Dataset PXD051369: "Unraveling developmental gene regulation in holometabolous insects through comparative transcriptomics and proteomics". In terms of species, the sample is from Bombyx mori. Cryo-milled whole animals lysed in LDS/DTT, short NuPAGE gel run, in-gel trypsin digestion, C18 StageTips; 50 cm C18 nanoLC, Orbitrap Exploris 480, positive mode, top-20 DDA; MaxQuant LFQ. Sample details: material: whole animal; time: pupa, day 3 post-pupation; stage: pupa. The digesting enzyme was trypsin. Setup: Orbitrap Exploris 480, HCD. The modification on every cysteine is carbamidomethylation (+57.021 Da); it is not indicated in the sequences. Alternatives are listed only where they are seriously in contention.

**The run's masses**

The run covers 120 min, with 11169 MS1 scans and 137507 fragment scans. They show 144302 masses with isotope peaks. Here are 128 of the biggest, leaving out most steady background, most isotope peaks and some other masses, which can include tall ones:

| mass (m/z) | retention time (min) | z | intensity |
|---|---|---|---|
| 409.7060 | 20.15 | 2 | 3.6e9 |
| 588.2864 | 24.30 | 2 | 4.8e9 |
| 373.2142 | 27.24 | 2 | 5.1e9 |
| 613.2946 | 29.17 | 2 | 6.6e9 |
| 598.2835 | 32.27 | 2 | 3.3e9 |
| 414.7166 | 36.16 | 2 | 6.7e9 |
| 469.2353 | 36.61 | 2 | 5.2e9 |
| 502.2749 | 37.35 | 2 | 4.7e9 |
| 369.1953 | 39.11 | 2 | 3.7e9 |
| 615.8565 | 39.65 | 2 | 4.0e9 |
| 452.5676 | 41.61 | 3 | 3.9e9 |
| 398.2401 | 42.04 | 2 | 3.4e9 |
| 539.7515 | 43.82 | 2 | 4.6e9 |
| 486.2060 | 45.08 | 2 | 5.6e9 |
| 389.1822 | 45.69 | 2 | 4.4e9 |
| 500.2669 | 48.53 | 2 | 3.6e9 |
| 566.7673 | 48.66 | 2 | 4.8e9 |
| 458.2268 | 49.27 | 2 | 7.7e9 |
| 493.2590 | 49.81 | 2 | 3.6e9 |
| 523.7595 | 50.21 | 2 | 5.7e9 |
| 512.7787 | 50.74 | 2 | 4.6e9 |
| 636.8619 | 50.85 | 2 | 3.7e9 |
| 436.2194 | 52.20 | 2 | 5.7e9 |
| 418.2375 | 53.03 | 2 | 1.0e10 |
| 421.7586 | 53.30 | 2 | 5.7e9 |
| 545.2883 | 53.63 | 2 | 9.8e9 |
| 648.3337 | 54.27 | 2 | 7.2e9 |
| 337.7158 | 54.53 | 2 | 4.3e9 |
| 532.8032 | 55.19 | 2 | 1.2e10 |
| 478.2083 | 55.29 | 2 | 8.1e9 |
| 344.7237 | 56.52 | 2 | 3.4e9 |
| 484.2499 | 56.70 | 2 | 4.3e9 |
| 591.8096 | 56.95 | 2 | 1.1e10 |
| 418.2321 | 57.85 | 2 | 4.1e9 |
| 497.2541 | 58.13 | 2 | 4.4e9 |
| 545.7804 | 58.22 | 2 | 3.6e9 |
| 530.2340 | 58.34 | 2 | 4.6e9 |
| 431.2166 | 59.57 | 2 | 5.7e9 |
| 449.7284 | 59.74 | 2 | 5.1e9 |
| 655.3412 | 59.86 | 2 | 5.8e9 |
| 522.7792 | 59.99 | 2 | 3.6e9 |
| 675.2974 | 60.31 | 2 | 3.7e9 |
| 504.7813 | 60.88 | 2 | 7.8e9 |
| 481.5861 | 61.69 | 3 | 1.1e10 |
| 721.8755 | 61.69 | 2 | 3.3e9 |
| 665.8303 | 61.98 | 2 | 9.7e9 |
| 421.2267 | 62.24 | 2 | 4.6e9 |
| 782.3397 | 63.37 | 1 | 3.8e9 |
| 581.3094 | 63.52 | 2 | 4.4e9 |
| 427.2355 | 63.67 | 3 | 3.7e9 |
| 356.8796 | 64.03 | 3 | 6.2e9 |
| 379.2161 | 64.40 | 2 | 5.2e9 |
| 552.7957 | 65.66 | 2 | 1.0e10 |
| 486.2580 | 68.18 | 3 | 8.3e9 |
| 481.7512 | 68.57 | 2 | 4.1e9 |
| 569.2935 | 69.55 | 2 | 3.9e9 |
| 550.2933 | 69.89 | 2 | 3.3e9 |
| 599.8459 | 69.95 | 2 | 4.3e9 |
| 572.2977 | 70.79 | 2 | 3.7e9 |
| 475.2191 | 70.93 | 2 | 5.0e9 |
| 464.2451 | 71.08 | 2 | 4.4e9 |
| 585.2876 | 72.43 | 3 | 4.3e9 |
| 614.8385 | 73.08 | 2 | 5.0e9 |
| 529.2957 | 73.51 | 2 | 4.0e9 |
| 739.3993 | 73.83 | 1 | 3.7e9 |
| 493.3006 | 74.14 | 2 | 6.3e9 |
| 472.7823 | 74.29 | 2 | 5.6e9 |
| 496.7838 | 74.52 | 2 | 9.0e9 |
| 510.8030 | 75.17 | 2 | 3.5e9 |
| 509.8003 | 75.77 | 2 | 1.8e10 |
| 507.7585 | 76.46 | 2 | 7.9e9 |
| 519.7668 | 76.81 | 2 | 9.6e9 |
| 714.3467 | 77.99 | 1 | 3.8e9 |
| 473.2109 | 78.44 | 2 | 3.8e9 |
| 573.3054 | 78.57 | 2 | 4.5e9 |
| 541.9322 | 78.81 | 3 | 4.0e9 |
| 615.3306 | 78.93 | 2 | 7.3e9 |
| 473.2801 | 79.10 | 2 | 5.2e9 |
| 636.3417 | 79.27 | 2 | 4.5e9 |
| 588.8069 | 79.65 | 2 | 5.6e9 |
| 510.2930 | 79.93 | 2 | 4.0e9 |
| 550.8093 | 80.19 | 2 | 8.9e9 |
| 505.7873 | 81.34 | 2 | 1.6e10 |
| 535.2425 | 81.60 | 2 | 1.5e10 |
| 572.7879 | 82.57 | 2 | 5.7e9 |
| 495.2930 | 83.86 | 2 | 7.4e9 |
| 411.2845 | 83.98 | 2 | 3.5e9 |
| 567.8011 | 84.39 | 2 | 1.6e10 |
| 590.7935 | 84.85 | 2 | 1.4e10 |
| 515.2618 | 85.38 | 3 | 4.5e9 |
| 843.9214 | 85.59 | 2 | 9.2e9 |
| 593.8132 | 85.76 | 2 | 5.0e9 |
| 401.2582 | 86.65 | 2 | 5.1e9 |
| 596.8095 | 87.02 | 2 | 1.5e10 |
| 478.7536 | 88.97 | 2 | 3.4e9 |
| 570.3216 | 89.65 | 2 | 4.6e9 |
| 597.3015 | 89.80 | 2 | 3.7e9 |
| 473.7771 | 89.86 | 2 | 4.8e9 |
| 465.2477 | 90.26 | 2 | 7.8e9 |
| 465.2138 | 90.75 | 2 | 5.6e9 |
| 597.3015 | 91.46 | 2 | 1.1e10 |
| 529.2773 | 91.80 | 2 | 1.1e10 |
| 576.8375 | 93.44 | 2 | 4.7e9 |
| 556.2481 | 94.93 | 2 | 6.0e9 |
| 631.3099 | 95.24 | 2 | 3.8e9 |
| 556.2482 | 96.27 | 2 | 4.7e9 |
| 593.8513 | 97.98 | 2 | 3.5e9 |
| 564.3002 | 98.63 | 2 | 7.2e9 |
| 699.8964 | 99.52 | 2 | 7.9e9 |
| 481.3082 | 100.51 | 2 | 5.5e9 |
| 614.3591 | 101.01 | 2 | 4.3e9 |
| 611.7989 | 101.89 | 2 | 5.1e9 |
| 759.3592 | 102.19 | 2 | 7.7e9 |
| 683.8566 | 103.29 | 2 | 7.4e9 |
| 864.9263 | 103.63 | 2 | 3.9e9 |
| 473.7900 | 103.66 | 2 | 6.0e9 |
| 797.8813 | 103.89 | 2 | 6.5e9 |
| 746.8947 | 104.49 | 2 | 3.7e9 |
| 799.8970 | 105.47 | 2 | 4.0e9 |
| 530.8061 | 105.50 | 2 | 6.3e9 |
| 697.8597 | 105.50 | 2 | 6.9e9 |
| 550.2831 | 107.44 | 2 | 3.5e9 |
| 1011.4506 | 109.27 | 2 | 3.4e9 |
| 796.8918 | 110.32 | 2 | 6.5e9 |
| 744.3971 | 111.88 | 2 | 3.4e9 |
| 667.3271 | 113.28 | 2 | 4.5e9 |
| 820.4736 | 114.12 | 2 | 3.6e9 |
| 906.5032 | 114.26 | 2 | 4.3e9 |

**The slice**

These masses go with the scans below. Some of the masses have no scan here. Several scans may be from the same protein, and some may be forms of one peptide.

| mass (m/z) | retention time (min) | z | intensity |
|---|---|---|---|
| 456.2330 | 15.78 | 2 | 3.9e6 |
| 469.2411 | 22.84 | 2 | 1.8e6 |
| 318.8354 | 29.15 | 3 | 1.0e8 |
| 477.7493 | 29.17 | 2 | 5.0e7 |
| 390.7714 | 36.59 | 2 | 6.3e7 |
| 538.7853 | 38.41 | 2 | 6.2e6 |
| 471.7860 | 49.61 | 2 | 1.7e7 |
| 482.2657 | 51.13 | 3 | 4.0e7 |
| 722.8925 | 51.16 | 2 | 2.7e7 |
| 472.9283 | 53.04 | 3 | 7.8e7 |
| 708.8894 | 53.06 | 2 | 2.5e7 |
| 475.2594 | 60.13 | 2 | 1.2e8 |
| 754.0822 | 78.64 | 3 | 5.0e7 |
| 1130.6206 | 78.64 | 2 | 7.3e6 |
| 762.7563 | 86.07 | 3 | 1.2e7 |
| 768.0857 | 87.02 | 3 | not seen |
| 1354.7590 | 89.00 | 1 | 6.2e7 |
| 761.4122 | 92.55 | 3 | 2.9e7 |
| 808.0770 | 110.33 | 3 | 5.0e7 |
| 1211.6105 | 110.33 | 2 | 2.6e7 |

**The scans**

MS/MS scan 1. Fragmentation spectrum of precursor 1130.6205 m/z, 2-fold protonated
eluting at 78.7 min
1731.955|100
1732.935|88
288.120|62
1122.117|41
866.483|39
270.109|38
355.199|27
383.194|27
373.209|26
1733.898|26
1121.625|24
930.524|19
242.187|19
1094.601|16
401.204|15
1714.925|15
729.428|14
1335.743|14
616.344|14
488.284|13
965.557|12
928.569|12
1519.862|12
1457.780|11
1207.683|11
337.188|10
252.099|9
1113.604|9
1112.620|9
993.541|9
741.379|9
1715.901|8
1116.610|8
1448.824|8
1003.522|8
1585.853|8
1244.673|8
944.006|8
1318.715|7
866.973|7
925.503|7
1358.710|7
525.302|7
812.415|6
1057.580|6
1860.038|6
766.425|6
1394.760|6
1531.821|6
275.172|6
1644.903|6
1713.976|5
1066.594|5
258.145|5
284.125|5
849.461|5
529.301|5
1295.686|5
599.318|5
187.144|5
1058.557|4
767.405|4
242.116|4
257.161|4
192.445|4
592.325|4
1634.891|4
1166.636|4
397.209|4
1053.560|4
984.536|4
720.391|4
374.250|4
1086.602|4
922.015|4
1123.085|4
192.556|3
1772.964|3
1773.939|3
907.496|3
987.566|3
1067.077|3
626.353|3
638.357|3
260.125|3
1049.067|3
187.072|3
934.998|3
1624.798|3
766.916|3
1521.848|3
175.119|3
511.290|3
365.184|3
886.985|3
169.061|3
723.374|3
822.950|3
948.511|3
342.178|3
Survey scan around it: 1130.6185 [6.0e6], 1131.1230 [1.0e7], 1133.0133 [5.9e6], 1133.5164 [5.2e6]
Ion assignments: y2 at 275.172 | y4 at 488.284 | y5 at 616.344 | y6 at 729.428 | y7 at 866.483 | y8 at 965.557 | y9 at 1094.601 | y10 at 1207.683 | y11 at 1335.743 | y12 at 1448.824 | y13 at 1519.862 | y14 at 1634.891 | y15 at 1731.955 | y16 at 1860.038 | y16^2 at 930.524 | b2 at 187.072 | b3 at 288.120 | b4 at 401.204 | b5 at 529.301 | b6 at 626.353 | b7 at 741.379 | b8 at 812.415 | b9 at 925.503 | b10 at 1053.560 | b11 at 1166.636 | b12 at 1295.686 | b13 at 1394.760 | b14 at 1531.821 | b15 at 1644.903 | b15^2 at 822.950 | b16 at 1772.964 | b16^2 at 886.985 | b17^2 at 944.006 | b18^2 at 993.541 | y2-18 at 257.161 | y2-17 at 258.145 | y5-17 at 599.318 | y7-17 at 849.461 | y11-17 at 1318.715 | y15-17 at 1714.925 | y16-17^2 at 922.015 | b2-18 at 169.061 | b3-18 at 270.109 | b4-18 at 383.194 | b5-18 at 511.290 | b7-18 at 723.374 | b9-18 at 907.496 | b17-18^2 at 934.998 | b18-18^2 at 984.536 | a3 at 260.125 | a4 at 373.209 | prec-18^2 at 1121.625 | prec-17^2 at 1122.117 | int IK at 242.187 | int PDA at 284.125 | int QNV at 342.178 | int PDAI at 397.209 | int PDAIQI at 638.357
Candidate sequences:
1. EGTIKPDAIQIEVHLQNVQK	firm, 99%
Source protein: 3DE-3beta-reductase (101735876, A0A1B2G267)

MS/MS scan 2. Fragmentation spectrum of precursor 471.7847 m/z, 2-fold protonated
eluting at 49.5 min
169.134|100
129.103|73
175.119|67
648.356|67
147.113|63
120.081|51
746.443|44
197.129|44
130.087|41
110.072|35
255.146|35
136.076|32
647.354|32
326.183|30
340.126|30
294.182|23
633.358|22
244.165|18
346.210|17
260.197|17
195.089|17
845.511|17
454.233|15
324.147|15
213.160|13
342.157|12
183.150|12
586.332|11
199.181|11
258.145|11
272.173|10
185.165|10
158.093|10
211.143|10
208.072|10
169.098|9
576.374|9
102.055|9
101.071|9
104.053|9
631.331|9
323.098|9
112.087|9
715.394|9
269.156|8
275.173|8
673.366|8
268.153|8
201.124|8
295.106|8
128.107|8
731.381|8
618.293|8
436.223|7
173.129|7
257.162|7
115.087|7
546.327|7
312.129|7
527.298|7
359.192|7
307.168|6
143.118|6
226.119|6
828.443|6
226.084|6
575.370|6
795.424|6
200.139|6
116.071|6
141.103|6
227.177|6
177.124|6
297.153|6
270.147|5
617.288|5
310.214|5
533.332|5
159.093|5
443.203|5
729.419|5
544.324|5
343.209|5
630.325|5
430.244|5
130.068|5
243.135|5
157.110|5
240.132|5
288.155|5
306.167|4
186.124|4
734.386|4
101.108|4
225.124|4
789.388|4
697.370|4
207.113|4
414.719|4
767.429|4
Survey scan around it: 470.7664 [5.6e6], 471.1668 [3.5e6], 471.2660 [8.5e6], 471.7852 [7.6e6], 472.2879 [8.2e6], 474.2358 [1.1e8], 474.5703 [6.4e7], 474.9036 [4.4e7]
Ion assignments: y1 at 147.113 | y2 at 275.173 | y3 at 346.210 | y5 at 546.327 | y6 at 633.358 | y7 at 746.443 | y8 at 845.511 | b2 at 197.129 | b3 at 310.214 | y1-18 at 129.103 | y1-17 at 130.087 | y2-18 at 257.162 | y2-17 at 258.145 | y7-17 at 729.419 | a2 at 169.134 | int LSS-18 at 270.147 | int LSS at 288.155 | int SSIA at 359.192 | imm. Q at 101.071 | imm. K at 101.108
Candidate sequences:
1. PVLSSIAQK	firm, 99%
Source protein: 3DE-3beta-reductase (101735876, A0A1B2G267)

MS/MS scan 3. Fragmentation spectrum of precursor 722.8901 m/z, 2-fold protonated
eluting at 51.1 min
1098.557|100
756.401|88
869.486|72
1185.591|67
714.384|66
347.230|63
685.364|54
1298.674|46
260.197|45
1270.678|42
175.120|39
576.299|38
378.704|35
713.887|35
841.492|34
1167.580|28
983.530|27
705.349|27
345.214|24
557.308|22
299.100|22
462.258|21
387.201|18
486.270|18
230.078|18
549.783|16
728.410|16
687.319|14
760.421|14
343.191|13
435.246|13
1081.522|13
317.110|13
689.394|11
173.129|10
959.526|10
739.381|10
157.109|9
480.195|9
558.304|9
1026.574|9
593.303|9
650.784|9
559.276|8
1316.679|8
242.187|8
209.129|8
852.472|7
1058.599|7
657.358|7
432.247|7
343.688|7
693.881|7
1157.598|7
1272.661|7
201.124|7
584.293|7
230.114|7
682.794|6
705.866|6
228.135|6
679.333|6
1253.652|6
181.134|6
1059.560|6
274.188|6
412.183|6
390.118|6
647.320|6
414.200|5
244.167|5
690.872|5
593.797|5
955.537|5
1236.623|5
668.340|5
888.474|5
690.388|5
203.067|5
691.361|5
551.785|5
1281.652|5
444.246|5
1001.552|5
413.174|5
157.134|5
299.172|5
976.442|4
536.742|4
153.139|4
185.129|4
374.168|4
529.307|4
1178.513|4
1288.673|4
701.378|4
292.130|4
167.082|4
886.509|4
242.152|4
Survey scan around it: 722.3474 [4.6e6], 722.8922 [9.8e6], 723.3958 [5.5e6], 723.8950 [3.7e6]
Ion assignments: y2 at 260.197 | y3 at 347.230 | y4 at 462.258 | y5 at 576.299 | y6 at 689.394 | y7 at 760.421 | y8 at 888.474 | y9 at 959.526 | y10 at 1058.599 | y12 at 1288.673 | b3 at 387.201 | b4 at 486.270 | b5 at 557.308 | b6 at 685.364 | b6^2 at 343.191 | b7 at 756.401 | b7^2 at 378.704 | b8 at 869.486 | b8^2 at 435.246 | b9 at 983.530 | b10 at 1098.557 | b10^2 at 549.783 | b11 at 1185.591 | b11^2 at 593.303 | b12 at 1298.674 | y2-18 at 242.187 | y4-18 at 444.246 | y5-17 at 559.276 | y12-18 at 1270.678 | b6-17 at 668.340 | b7-17 at 739.381 | b8-17 at 852.472 | b10-17 at 1081.522 | b11-18 at 1167.580 | b11-18^2 at 584.293 | b12-17 at 1281.652 | a5 at 529.307 | a7 at 728.410 | a8 at 841.492 | a9 at 955.537 | a11 at 1157.598 | prec-18^2 at 713.887 | prec-17^2 at 714.384 | int AI-28 at 157.134 | int SL-28 at 173.129 | int AI at 185.129 | int SL at 201.124 | int DS at 203.067 | int IN at 228.135 | int ND at 230.078 | int NDS-18 at 299.100 | int VAQ at 299.172 | int NDS at 317.110 | int AIND at 414.200
Candidate sequences:
1. RTEVAQAINDSLK	firm, 99%
Source protein: 3DE-3beta-reductase (101735876, A0A1B2G267)

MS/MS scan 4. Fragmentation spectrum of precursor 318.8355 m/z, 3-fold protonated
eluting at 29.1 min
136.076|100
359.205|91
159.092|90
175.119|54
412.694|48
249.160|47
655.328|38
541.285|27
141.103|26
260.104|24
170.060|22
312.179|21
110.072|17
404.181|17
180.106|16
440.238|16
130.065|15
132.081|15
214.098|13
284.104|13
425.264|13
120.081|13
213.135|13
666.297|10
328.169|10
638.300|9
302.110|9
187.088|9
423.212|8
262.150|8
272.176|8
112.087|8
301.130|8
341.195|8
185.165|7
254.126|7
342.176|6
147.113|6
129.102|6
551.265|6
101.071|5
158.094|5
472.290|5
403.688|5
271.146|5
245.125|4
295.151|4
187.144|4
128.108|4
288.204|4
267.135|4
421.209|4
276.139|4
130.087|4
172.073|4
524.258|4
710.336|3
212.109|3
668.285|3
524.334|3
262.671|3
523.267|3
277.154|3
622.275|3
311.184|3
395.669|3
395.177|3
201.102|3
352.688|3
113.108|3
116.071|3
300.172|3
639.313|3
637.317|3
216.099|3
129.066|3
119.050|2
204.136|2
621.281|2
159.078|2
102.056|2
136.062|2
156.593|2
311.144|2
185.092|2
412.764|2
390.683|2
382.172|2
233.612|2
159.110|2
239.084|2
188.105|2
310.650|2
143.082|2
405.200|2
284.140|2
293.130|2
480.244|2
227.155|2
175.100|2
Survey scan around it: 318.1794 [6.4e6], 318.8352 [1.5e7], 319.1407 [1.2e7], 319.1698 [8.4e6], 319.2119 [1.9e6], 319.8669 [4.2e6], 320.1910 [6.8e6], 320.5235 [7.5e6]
Ion assignments: y1 at 175.119 | y2 at 312.179 | y2^2 at 156.593 | y3 at 440.238 | y4 at 541.285 | y4^2 at 271.146 | y5 at 655.328 | y5^2 at 328.169 | y6^2 at 421.209 | b2 at 300.172 | y1-17 at 158.094 | y2-17 at 295.151 | y3-17 at 423.212 | y3-17^2 at 212.109 | y4-17 at 524.258 | y5-18 at 637.317 | y5-17 at 638.300 | y6-17^2 at 412.694 | a2 at 272.176 | imm. Q at 101.071 | imm. H at 110.072 | imm. R-17 at 112.087 | imm. W at 159.092
Candidate sequences:
1. LWNTQHR	firm, 99%
Source protein: 3DE-3beta-reductase (101735876, A0A1B2G267)

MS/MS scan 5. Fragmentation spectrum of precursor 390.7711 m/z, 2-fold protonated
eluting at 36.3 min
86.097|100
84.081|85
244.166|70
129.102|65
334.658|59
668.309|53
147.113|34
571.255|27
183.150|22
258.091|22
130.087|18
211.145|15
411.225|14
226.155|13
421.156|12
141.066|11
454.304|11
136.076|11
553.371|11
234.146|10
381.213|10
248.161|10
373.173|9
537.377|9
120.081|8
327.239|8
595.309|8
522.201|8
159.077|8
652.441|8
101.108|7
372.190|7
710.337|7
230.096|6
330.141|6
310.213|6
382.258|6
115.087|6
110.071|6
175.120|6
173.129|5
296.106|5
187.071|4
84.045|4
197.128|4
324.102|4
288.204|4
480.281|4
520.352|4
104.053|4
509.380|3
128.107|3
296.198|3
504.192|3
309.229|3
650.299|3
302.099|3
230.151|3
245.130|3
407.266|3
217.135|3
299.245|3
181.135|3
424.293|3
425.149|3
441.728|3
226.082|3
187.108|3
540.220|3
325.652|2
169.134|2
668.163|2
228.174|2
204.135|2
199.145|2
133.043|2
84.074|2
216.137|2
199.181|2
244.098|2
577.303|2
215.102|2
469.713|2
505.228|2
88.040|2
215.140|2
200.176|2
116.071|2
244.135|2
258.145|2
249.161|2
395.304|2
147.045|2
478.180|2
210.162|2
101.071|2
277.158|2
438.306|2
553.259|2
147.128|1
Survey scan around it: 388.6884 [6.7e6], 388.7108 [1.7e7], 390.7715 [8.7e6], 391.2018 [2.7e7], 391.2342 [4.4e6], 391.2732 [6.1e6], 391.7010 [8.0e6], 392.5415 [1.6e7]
Ion assignments: y1 at 147.113 | y2 at 244.166 | y4 at 454.304 | y5 at 553.371 | y6 at 652.441 | b2 at 228.174 | b3 at 327.239 | b4 at 424.293 | b5 at 537.377 | y1-18 at 129.102 | y1-17 at 130.087 | y2-18 at 226.155 | b2-18 at 210.162 | b2-17 at 211.145 | b3-18 at 309.229 | b3-17 at 310.213 | b4-17 at 407.266 | b4-17^2 at 204.135 | b5-17 at 520.352 | a1 at 101.108 | a2 at 200.176 | a3 at 299.245 | a5 at 509.380 | prec-17^2 at 382.258 | int VVP at 296.198 | imm. K-17 at 84.081 | imm. L/I at 86.097
Candidate sequences:
1. KVVPIPK	firm, 99%
Source protein: 3DE-3beta-reductase (101735876, A0A1B2G267)

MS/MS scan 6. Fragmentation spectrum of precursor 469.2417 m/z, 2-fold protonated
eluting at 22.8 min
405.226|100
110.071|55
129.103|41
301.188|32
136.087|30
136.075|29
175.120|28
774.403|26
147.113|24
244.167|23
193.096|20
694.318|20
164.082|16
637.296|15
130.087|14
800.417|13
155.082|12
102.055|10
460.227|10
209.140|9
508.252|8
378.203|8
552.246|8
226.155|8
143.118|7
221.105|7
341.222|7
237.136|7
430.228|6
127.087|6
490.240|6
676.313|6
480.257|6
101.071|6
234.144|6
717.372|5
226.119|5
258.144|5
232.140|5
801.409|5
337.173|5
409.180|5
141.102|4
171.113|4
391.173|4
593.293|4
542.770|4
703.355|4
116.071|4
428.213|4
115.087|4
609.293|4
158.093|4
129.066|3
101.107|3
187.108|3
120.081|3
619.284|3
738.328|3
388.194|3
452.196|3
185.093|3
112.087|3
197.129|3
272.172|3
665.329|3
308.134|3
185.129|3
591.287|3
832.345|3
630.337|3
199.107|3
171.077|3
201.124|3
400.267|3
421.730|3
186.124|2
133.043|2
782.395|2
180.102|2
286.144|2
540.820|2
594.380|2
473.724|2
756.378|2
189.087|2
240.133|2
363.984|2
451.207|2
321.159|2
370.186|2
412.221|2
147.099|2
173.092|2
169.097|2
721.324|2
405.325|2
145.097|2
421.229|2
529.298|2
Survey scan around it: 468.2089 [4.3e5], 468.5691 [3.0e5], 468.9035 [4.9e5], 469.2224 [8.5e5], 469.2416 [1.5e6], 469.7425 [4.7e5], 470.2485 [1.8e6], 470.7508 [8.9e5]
Ion assignments: y1 at 147.113 | y2 at 244.167 | y3 at 301.188 | y4 at 430.228 | y5 at 529.298 | y6 at 630.337 | y7 at 717.372 | y8 at 774.403 | b1 at 164.082 | b2 at 221.105 | b3 at 308.134 | b4 at 409.180 | b5 at 508.252 | b6 at 637.296 | b7 at 694.318 | y1-18 at 129.103 | y1-17 at 130.087 | y2-18 at 226.155 | y4-18 at 412.221 | y8-18 at 756.378 | b4-18 at 391.173 | b5-18 at 490.240 | b6-18 at 619.284 | b7-18 at 676.313 | a1 at 136.087 | a5 at 480.257 | prec-18^2 at 460.227 | imm. K at 101.107 | imm. E at 102.055 | imm. H at 110.071
Candidate sequences:
1. [Delta:H(2)C(2)]-HGSTVEGPK	good, 85%
Source protein: 3DE-3beta-reductase (101735876, A0A1B2G267)

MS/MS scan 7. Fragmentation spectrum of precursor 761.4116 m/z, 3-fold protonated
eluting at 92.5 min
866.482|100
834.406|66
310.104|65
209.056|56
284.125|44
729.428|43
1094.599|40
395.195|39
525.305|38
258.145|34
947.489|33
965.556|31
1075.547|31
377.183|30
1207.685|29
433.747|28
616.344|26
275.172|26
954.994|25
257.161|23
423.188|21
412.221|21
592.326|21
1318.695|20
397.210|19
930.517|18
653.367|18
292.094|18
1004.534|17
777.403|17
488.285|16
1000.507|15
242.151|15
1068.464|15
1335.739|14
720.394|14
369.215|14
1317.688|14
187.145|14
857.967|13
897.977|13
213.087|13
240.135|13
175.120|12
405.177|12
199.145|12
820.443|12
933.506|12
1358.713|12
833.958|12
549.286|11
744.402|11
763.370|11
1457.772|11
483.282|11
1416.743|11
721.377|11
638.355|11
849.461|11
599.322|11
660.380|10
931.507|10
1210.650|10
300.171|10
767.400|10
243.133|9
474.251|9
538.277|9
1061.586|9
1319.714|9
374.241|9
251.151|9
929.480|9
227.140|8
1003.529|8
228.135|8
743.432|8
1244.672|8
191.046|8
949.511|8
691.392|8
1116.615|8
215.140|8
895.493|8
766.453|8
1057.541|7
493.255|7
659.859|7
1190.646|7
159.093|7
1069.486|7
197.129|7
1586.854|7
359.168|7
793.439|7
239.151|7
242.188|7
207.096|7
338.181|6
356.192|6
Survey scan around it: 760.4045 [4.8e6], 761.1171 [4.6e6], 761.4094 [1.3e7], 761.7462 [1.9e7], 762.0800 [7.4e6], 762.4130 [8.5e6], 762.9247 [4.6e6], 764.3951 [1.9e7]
Against scan 1, this peptide measures about 21.99 Da heavier. The peaks in common include scan 1's y5, y6, y7, y8, y9, y10, y11 and y16^2. Moved by the same mass: scan 1's b2 to 209.056, b3 to 310.104, b4 to 423.188, b7 to 763.370, b8 to 834.406.
Ion assignments: y2 at 275.172 | y3 at 374.241 | y4 at 488.285 | y5 at 616.344 | y6 at 729.428 | y7 at 866.482 | y7^2 at 433.747 | y8 at 965.556 | y8^2 at 483.282 | y9 at 1094.599 | y10 at 1207.685 | y11 at 1335.739 | y16^2 at 930.517 | b2 at 209.056 | b3 at 310.104 | b4 at 423.188 | b7 at 763.370 | b8 at 834.406 | b9 at 947.489 | b9^2 at 474.251 | b10 at 1075.547 | b10^2 at 538.277 | b12 at 1317.688 | b13 at 1416.743 | b14^2 at 777.403 | b15^2 at 833.958 | b16^2 at 897.977 | b17^2 at 954.994 | b18^2 at 1004.534 | y2-18 at 257.161 | y2-17 at 258.145 | y5-17 at 599.322 | y7-17 at 849.461 | y10-17 at 1190.646 | y11-17^2 at 659.859 | y15-17^2 at 857.967 | b2-18 at 191.046 | b3-18 at 292.094 | b4-18 at 405.177 | b9-18 at 929.480 | b10-18 at 1057.541 | a4 at 395.195 | int TI-28 at 187.145 | int TI-18 at 197.129 | int PD at 213.087 | int TI at 215.140 | int VQ at 228.135 | int IQ at 242.151 | int IK at 242.188 | int IE at 243.133 | int HL at 251.151 | int PDA at 284.125 | int LQN at 356.192 | int PDAI at 397.210 | int KPDA at 412.221 | int HLQN at 493.255 | int PDAIQI at 638.355 | b12 iso1 at 1318.695
Candidate sequences:
1. EGTIKPDAIQIEVHLQNVQK, carrying a sodium ion in place of a proton (+21.982 Da) at an undetermined site	good, 90%
Source protein: 3DE-3beta-reductase (101735876, A0A1B2G267)

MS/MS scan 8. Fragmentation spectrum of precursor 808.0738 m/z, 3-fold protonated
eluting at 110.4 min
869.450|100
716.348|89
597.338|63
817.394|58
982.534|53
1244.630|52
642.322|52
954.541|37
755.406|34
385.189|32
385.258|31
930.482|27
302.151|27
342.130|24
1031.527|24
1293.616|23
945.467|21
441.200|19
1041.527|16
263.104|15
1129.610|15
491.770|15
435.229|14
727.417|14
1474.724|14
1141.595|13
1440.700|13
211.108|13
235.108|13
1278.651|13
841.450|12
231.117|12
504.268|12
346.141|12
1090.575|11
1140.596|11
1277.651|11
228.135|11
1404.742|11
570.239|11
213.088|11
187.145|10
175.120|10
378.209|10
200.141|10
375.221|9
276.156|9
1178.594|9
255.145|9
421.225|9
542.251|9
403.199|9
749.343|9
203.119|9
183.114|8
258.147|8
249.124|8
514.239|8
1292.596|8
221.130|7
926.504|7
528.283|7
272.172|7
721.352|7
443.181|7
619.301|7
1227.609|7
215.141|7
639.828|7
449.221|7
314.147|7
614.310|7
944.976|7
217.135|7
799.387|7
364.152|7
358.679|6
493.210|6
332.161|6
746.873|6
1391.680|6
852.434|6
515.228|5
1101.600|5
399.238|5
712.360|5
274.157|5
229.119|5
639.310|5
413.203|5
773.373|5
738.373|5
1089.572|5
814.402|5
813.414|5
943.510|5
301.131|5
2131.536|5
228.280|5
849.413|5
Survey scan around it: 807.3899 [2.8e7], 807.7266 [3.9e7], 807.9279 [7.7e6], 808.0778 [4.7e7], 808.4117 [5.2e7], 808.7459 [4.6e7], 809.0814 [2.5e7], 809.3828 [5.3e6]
Ion assignments: y2 at 276.156 | y3 at 375.221 | y4 at 504.268 | y5 at 619.301 | y6 at 716.348 | y6^2 at 358.679 | y7 at 817.394 | y8 at 930.482 | y9 at 1031.527 | y10 at 1178.594 | y11 at 1293.616 | y12 at 1440.700 | b3 at 399.238 | b4 at 528.283 | b5 at 642.322 | b6 at 755.406 | b6^2 at 378.209 | b7 at 869.450 | b7^2 at 435.229 | b8 at 982.534 | b8^2 at 491.770 | b9 at 1129.610 | b10 at 1244.630 | b12^2 at 746.873 | y2-18 at 258.147 | y7-18 at 799.387 | b6-17 at 738.373 | b7-17 at 852.434 | b10-17 at 1227.609 | b10-17^2 at 614.310 | b12-18 at 1474.724 | a7 at 841.450 | a8 at 954.541 | int TL-28 at 187.145 | int NI-28 at 200.141 | int EV-18 at 211.108 | int PD at 213.088 | int TL at 215.141 | int FT-28 at 221.130 | int NI at 228.135 | int EV at 229.119 | int FD-28 at 235.108 | int FT at 249.124 | int FD at 263.104 | int PDE at 342.130 | int DFT-18 at 346.141 | int DFT at 364.152 | int PDEV at 441.200 | int TPDE at 443.181 | int PDEVE at 570.239
Candidate sequences:
1. RLEENINIFDFTLTPDEVEK	firm, 99%
Source protein: 3DE-3beta-reductase (101735876, A0A1B2G267)

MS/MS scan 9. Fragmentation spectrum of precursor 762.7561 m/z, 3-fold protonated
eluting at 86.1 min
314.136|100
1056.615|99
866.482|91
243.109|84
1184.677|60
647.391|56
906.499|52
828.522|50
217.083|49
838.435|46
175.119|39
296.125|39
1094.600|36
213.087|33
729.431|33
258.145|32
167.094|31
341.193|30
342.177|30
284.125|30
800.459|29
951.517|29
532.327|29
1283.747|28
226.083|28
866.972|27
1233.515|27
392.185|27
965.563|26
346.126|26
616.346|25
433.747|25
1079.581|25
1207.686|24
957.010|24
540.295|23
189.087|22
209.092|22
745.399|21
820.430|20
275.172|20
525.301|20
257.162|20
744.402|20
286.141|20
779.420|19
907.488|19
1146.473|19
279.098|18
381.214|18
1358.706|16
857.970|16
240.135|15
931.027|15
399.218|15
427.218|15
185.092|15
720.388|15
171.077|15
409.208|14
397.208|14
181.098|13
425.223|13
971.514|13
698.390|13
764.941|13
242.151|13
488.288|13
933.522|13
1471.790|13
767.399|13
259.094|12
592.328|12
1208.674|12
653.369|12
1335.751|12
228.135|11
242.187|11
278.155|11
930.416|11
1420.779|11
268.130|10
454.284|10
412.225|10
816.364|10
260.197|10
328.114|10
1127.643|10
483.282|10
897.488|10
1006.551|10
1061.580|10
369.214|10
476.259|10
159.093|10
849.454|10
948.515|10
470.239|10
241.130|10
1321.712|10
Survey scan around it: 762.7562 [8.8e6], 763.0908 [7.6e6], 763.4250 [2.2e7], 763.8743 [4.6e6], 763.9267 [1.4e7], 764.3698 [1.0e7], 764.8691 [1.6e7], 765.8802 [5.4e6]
Relative to scan 1, this peptide measures about 26.02 Da heavier. Shared peaks include scan 1's y4, y5, y6, y7, y8, y9, y10 and y11. Shifted by that mass: scan 1's b2 to 213.087, b3 to 314.136, b4 to 427.218, b7 to 767.399, b8 to 838.435.
Ion assignments: y2 at 275.172 | y4 at 488.288 | y5 at 616.346 | y6 at 729.431 | y7 at 866.482 | y7^2 at 433.747 | y8 at 965.563 | y8^2 at 483.282 | y9 at 1094.600 | y10 at 1207.686 | y11 at 1335.751 | b2 at 213.087 | b3 at 314.136 | b4 at 427.218 | b5^2 at 278.155 | b7 at 767.399 | b8 at 838.435 | b9 at 951.517 | b9^2 at 476.259 | b10 at 1079.581 | b10^2 at 540.295 | b12 at 1321.712 | b13 at 1420.779 | b14^2 at 779.420 | b17^2 at 957.010 | b18^2 at 1006.551 | y2-18 at 257.162 | y2-17 at 258.145 | y7-17 at 849.454 | y8-17 at 948.515 | y15-17^2 at 857.970 | b3-18 at 296.125 | b4-18 at 409.208 | b8-18 at 820.430 | b9-18 at 933.522 | b10-18 at 1061.580 | a2 at 185.092 | a3 at 286.141 | int PDA at 284.125 | int QNV at 342.177 | int PDAI at 397.208 | int QNVQ at 470.239
Candidate sequences:
1. [Delta:H(2)C(2)]-EGTIKPDAIQIEVHLQNVQK	good, 85%
Source protein: 3DE-3beta-reductase (101735876, A0A1B2G267)

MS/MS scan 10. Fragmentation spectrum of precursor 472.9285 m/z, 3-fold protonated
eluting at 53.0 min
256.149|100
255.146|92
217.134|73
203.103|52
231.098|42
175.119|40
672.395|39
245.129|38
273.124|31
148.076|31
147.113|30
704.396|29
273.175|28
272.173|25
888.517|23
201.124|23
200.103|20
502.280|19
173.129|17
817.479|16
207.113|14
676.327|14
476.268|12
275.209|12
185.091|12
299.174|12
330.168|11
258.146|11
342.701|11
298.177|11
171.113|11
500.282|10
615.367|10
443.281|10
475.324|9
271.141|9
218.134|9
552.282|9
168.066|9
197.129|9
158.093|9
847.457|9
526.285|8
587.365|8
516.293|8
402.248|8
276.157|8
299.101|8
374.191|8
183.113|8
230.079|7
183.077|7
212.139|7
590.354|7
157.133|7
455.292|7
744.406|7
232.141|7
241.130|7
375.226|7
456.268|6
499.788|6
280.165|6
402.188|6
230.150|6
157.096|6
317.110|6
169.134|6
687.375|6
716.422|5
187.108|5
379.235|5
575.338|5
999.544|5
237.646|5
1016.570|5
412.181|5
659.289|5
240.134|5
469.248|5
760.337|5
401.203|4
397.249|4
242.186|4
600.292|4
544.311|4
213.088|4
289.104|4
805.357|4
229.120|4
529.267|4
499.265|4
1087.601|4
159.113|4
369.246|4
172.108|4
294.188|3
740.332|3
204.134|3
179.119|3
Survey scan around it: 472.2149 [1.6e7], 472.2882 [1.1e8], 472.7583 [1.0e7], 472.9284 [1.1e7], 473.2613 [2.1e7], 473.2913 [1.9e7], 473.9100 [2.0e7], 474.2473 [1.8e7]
Ion assignments: y1 at 147.113 | y2 at 275.209 | y4 at 475.324 | y5 at 590.354 | y6 at 704.396 | y7 at 817.479 | y8 at 888.517 | y9 at 1016.570 | y10 at 1087.601 | y10^2 at 544.311 | b2 at 231.098 | b3 at 330.168 | b4 at 401.203 | b5 at 529.267 | y6-17 at 687.375 | y9-17 at 999.544 | y9-18^2 at 499.788 | y9-17^2 at 500.282 | b2-18 at 213.088 | a2 at 203.103 | int AQA at 271.141 | int NDS-18 at 299.101 | int VAQ at 299.174 | int NDS at 317.110
Candidate sequences:
1. TEVAQAINDSLKK	firm, 99%
Source protein: 3DE-3beta-reductase (101735876, A0A1B2G267)

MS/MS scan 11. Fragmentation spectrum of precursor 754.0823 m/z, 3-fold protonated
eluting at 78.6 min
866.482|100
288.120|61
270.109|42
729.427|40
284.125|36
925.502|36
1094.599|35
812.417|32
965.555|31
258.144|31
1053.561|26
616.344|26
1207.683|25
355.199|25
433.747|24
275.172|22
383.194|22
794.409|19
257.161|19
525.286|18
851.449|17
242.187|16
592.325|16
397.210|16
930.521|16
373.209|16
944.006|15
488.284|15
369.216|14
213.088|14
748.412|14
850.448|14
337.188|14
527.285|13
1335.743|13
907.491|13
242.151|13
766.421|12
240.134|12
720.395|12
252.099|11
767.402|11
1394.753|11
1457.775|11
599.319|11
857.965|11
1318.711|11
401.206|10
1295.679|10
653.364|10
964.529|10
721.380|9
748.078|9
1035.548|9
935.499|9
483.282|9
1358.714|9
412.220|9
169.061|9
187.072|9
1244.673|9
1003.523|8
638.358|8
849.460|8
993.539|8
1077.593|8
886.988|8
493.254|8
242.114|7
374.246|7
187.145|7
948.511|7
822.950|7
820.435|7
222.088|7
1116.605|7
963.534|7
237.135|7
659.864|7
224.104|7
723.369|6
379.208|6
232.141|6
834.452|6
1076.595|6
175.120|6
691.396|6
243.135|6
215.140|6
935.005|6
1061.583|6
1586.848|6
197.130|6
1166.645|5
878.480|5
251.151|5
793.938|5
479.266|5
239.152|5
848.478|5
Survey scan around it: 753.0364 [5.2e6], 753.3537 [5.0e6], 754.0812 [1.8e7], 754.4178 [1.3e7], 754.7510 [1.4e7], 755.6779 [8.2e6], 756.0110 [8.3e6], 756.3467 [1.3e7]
Same neutral mass as scan 1, in a different charge state and at about the same time. The peaks in common include scan 1's y5, y6, y7, y8, y9, y10, y11 and y16^2.
Ion assignments: y2 at 275.172 | y4 at 488.284 | y5 at 616.344 | y6 at 729.427 | y7 at 866.482 | y7^2 at 433.747 | y8 at 965.555 | y8^2 at 483.282 | y9 at 1094.599 | y10 at 1207.683 | y11 at 1335.743 | y16^2 at 930.521 | b2 at 187.072 | b3 at 288.120 | b4 at 401.206 | b8 at 812.417 | b9 at 925.502 | b10 at 1053.561 | b10^2 at 527.285 | b11 at 1166.645 | b12 at 1295.679 | b13 at 1394.753 | b15^2 at 822.950 | b16^2 at 886.988 | b17^2 at 944.006 | b18^2 at 993.539 | y2-18 at 257.161 | y2-17 at 258.144 | y5-17 at 599.319 | y7-17 at 849.460 | y9-18 at 1076.595 | y11-17 at 1318.711 | y11-17^2 at 659.864 | y15-17^2 at 857.965 | b2-18 at 169.061 | b3-18 at 270.109 | b4-18 at 383.194 | b7-18 at 723.369 | b8-18 at 794.409 | b9-18 at 907.491 | b10-18 at 1035.548 | b17-18^2 at 935.005 | b17-17^2 at 935.499 | a4 at 373.209 | prec-18^3 at 748.078 | prec-17^3 at 748.412 | int TI-28 at 187.145 | int TI-18 at 197.130 | int PD at 213.088 | int TI at 215.140 | int VH at 237.135 | int IQ at 242.151 | int IK at 242.187 | int IE at 243.135 | int HL at 251.151 | int PDA at 284.125 | int HLQ at 379.208 | int PDAI at 397.210 | int KPDA at 412.220 | int IEVH at 479.266 | int HLQN at 493.254 | y9-18 iso1 at 1077.593
Candidate sequences:
1. EGTIKPDAIQIEVHLQNVQK	firm, 99%
Source protein: 3DE-3beta-reductase (101735876, A0A1B2G267)

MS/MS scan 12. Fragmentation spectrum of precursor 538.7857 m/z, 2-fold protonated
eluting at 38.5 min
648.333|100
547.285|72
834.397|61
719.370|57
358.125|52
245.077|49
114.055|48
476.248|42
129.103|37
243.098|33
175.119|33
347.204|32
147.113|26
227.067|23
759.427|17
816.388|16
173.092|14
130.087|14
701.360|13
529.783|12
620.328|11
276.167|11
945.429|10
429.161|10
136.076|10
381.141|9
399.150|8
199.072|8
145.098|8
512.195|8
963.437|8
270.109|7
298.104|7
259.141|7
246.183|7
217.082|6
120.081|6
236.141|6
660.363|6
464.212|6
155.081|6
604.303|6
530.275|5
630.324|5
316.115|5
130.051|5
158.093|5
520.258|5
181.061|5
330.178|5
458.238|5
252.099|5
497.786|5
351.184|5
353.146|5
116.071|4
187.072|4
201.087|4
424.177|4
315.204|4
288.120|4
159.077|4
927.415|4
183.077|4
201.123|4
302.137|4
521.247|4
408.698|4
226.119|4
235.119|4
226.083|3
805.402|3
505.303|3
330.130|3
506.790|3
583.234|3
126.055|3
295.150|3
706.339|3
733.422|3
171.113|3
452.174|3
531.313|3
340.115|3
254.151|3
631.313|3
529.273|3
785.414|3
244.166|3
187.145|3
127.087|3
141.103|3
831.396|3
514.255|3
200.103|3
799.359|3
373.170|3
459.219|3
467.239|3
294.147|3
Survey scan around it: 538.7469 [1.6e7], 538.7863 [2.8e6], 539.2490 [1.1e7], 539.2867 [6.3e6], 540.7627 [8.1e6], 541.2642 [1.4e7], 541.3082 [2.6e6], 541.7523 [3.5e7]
Ion assignments: y1 at 147.113 | y2 at 246.183 | y5 at 531.313 | y6 at 660.363 | y7 at 759.427 | b7 at 831.396 | y1-18 at 129.103 | y1-17 at 130.087 | b2-64 at 254.151 | prec-64^2 at 506.790 | prec-18^2 at 529.783 | prec-17^2 at 530.275
Candidate sequences:
1. [Acetyl]-M[Oxidation]KVEEGVVK	tentative, 40%
Source protein: 3DE-3beta-reductase (101735876, A0A1B2G267), if the peptide is right

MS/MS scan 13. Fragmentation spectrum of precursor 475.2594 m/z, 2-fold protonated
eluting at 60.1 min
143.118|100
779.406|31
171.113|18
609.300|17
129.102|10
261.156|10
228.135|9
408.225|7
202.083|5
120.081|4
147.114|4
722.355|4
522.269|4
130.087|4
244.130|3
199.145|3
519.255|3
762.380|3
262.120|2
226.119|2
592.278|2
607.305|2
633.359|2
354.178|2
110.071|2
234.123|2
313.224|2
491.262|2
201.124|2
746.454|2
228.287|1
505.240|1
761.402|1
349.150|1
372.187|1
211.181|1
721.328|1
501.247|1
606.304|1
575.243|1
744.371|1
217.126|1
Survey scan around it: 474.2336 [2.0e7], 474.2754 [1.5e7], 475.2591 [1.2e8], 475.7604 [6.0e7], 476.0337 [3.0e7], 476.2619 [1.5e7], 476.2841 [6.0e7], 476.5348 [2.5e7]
Ion assignments: y1 at 147.114 | y2 at 261.156 | y3 at 408.225 | y4 at 522.269 | y5 at 609.300 | y7 at 779.406 | b2 at 171.113 | b3 at 228.135 | y1-18 at 129.102 | y1-17 at 130.087 | y2-17 at 244.130 | y4-17 at 505.240 | y5-17 at 592.278 | y7-18 at 761.402 | y7-17 at 762.380 | a2 at 143.118 | int LS at 201.124 | int SN at 202.083 | int NF-28 at 234.123 | int NF at 262.120 | int SNF at 349.150 | int GLSN at 372.187 | imm. F at 120.081
Candidate sequences:
1. GIGLSNFNK	firm, 99%
Source protein: 3DE-3beta-reductase (101735876, A0A1B2G267)

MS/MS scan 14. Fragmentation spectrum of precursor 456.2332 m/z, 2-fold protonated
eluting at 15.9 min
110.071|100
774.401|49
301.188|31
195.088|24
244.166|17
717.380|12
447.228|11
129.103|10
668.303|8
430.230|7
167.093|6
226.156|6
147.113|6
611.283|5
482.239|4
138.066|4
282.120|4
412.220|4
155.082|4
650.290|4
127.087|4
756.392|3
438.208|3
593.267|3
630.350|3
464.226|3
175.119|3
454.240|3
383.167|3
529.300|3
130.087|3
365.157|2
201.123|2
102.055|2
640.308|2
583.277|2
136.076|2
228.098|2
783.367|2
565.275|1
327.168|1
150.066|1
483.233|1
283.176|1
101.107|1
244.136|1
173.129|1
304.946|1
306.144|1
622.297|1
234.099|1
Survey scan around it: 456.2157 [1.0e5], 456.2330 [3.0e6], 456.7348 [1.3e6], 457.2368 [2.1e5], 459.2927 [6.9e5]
Relative to scan 6, the neutral mass is about 26.02 Da lighter. Shared peaks include scan 6's y1, y2, y3, y4, y5, y6, y7 and y8. Moved by the same mass: that scan's b2 to 195.088, b3 to 282.120, b4 to 383.167, b5 to 482.239, b6 to 611.283.
Ion assignments: y1 at 147.113 | y2 at 244.166 | y3 at 301.188 | y4 at 430.230 | y5 at 529.300 | y6 at 630.350 | y7 at 717.380 | y8 at 774.401 | b2 at 195.088 | b3 at 282.120 | b4 at 383.167 | b5 at 482.239 | b6 at 611.283 | b6^2 at 306.144 | b7 at 668.303 | y1-18 at 129.103 | y1-17 at 130.087 | y2-18 at 226.156 | y3-18 at 283.176 | y4-18 at 412.220 | y8-18 at 756.392 | b4-18 at 365.157 | b5-18 at 464.226 | b6-18 at 593.267 | b7-18 at 650.290 | a2 at 167.093 | a5 at 454.240 | a7 at 640.308 | prec-18^2 at 447.228 | int GP-28 at 127.087 | int GP at 155.082 | int TV-28 at 173.129 | int TV at 201.123 | imm. K at 101.107 | imm. E at 102.055 | imm. H at 110.071
Candidate sequences:
1. HGSTVEGPK	firm, 99%
Source protein: 3DE-3beta-reductase (101735876, A0A1B2G267)

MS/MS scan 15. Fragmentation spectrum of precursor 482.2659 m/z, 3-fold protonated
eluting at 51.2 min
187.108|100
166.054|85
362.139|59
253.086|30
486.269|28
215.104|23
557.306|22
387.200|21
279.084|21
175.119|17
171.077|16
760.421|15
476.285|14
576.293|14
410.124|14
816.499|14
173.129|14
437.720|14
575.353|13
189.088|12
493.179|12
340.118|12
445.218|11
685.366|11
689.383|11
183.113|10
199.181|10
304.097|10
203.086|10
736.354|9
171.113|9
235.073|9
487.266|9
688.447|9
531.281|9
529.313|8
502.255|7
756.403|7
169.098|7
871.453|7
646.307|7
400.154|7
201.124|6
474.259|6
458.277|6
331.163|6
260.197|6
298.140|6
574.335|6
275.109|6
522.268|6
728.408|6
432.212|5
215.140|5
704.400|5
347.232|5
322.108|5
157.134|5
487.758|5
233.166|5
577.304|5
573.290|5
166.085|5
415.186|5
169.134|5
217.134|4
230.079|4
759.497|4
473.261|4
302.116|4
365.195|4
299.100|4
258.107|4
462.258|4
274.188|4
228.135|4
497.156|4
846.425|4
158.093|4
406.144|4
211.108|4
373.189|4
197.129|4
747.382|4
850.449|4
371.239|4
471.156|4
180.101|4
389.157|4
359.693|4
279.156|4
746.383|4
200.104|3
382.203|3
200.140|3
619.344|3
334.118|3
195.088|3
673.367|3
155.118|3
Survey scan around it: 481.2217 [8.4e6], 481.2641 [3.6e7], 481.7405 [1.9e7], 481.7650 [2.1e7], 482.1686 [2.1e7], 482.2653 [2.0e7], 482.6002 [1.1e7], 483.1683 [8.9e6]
Same neutral mass as scan 3, at another charge and at about the same time. Recurring here: that scan's b5, b6, b7, y2, y3, y4, y6 and y7.
Ion assignments: y2 at 260.197 | y3 at 347.232 | y4 at 462.258 | y6 at 689.383 | y7 at 760.421 | b3 at 387.200 | b4 at 486.269 | b5 at 557.306 | b5^2 at 279.156 | b6 at 685.366 | b7 at 756.403 | y8-17 at 871.453 | a4 at 458.277 | a5 at 529.313 | a7 at 728.408
Candidate sequences:
1. RTEVAQAINDSLK	firm, 99%
Source protein: 3DE-3beta-reductase (101735876, A0A1B2G267)

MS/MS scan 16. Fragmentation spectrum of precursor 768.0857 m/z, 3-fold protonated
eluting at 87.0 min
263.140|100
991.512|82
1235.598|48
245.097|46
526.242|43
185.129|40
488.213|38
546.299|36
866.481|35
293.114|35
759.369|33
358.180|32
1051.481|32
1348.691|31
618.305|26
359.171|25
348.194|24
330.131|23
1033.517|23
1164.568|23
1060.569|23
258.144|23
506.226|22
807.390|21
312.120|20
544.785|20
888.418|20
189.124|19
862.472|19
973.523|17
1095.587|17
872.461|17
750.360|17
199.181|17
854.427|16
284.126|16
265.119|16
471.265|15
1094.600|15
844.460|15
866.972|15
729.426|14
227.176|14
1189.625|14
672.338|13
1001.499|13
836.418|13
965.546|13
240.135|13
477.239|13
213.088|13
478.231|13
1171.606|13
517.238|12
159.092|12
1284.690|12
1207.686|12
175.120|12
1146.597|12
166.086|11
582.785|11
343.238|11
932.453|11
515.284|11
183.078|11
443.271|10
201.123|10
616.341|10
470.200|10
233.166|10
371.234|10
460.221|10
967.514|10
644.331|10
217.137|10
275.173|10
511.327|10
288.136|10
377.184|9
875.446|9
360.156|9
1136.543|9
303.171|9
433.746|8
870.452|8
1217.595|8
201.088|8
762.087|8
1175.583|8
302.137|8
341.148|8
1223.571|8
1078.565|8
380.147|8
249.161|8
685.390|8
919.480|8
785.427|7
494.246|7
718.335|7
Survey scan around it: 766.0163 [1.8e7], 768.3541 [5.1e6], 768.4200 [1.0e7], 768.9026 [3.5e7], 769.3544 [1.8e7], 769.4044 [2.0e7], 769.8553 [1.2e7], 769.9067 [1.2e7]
Relative to scan 1, this peptide measures about 42.01 Da heavier. Recurring here: that scan's y2, y5, y6, y7, y8, y9 and y10. Shifted by that mass: scan 1's b3 to 330.131, b8 to 854.427, b9 to 967.514, b10 to 1095.587.
Ion assignments: y2 at 275.173 | y5 at 616.341 | y6 at 729.426 | y7 at 866.481 | y7^2 at 433.746 | y8 at 965.546 | y9 at 1094.600 | y10 at 1207.686 | b3 at 330.131 | b8 at 854.427 | b9 at 967.514 | b10 at 1095.587 | b19^2 at 1078.565 | y2-17 at 258.144 | y4-17 at 471.265 | b3-18 at 312.120 | b8-18 at 836.418 | a2 at 201.088 | a3 at 302.137 | prec-18^3 at 762.087
Candidate sequences:
1. [Acetyl]-EGTIKPDAIQIEVHLQNVQK	good, 85%
Source protein: 3DE-3beta-reductase (101735876, A0A1B2G267)

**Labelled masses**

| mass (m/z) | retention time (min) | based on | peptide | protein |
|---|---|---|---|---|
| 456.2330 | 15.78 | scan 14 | HGSTVEGPK | 3DE-3beta-reductase (A0A1B2G267) |
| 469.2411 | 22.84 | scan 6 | [Delta:H(2)C(2)]-HGSTVEGPK | 3DE-3beta-reductase (A0A1B2G267) |
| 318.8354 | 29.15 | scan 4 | LWNTQHR | 3DE-3beta-reductase (A0A1B2G267) |
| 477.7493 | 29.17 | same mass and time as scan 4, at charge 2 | LWNTQHR | 3DE-3beta-reductase (A0A1B2G267) |
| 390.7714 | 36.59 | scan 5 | KVVPIPK | 3DE-3beta-reductase (A0A1B2G267) |
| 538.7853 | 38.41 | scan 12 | [Acetyl]-M[Oxidation]KVEEGVVK (only a guess) | 3DE-3beta-reductase (A0A1B2G267), if the peptide is right |
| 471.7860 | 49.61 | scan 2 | PVLSSIAQK | 3DE-3beta-reductase (A0A1B2G267) |
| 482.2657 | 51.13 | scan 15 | RTEVAQAINDSLK | 3DE-3beta-reductase (A0A1B2G267) |
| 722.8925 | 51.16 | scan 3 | RTEVAQAINDSLK | 3DE-3beta-reductase (A0A1B2G267) |
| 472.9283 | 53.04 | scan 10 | TEVAQAINDSLKK | 3DE-3beta-reductase (A0A1B2G267) |
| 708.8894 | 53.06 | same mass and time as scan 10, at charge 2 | TEVAQAINDSLKK | 3DE-3beta-reductase (A0A1B2G267) |
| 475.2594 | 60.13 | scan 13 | GIGLSNFNK | 3DE-3beta-reductase (A0A1B2G267) |
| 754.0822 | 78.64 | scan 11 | EGTIKPDAIQIEVHLQNVQK | 3DE-3beta-reductase (A0A1B2G267) |
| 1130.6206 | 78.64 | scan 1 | EGTIKPDAIQIEVHLQNVQK | 3DE-3beta-reductase (A0A1B2G267) |
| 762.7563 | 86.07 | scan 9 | [Delta:H(2)C(2)]-EGTIKPDAIQIEVHLQNVQK | 3DE-3beta-reductase (A0A1B2G267) |
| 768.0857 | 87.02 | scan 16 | [Acetyl]-EGTIKPDAIQIEVHLQNVQK | 3DE-3beta-reductase (A0A1B2G267) |
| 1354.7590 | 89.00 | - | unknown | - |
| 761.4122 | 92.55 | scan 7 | EGTIKPDAIQIEVHLQNVQK and a sodium ion in place of a proton (+21.982 Da), position not fixed by the fragments | 3DE-3beta-reductase (A0A1B2G267) |
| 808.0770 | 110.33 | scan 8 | RLEENINIFDFTLTPDEVEK | 3DE-3beta-reductase (A0A1B2G267) |
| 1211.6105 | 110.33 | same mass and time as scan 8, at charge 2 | RLEENINIFDFTLTPDEVEK | 3DE-3beta-reductase (A0A1B2G267) |

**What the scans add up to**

- Scans 1, 2, 3, 4, 5, 6, 7, 8, 9, 10, 11, 13, 14, 15 and 16: 9 peptides of 3DE-3beta-reductase (101735876, A0A1B2G267). These scans cover residues 109-129, 175-183, 192-211, 237-245, 249-257, 274-280 and 286-305 of its 343 residues. Scan 12 may belong here too.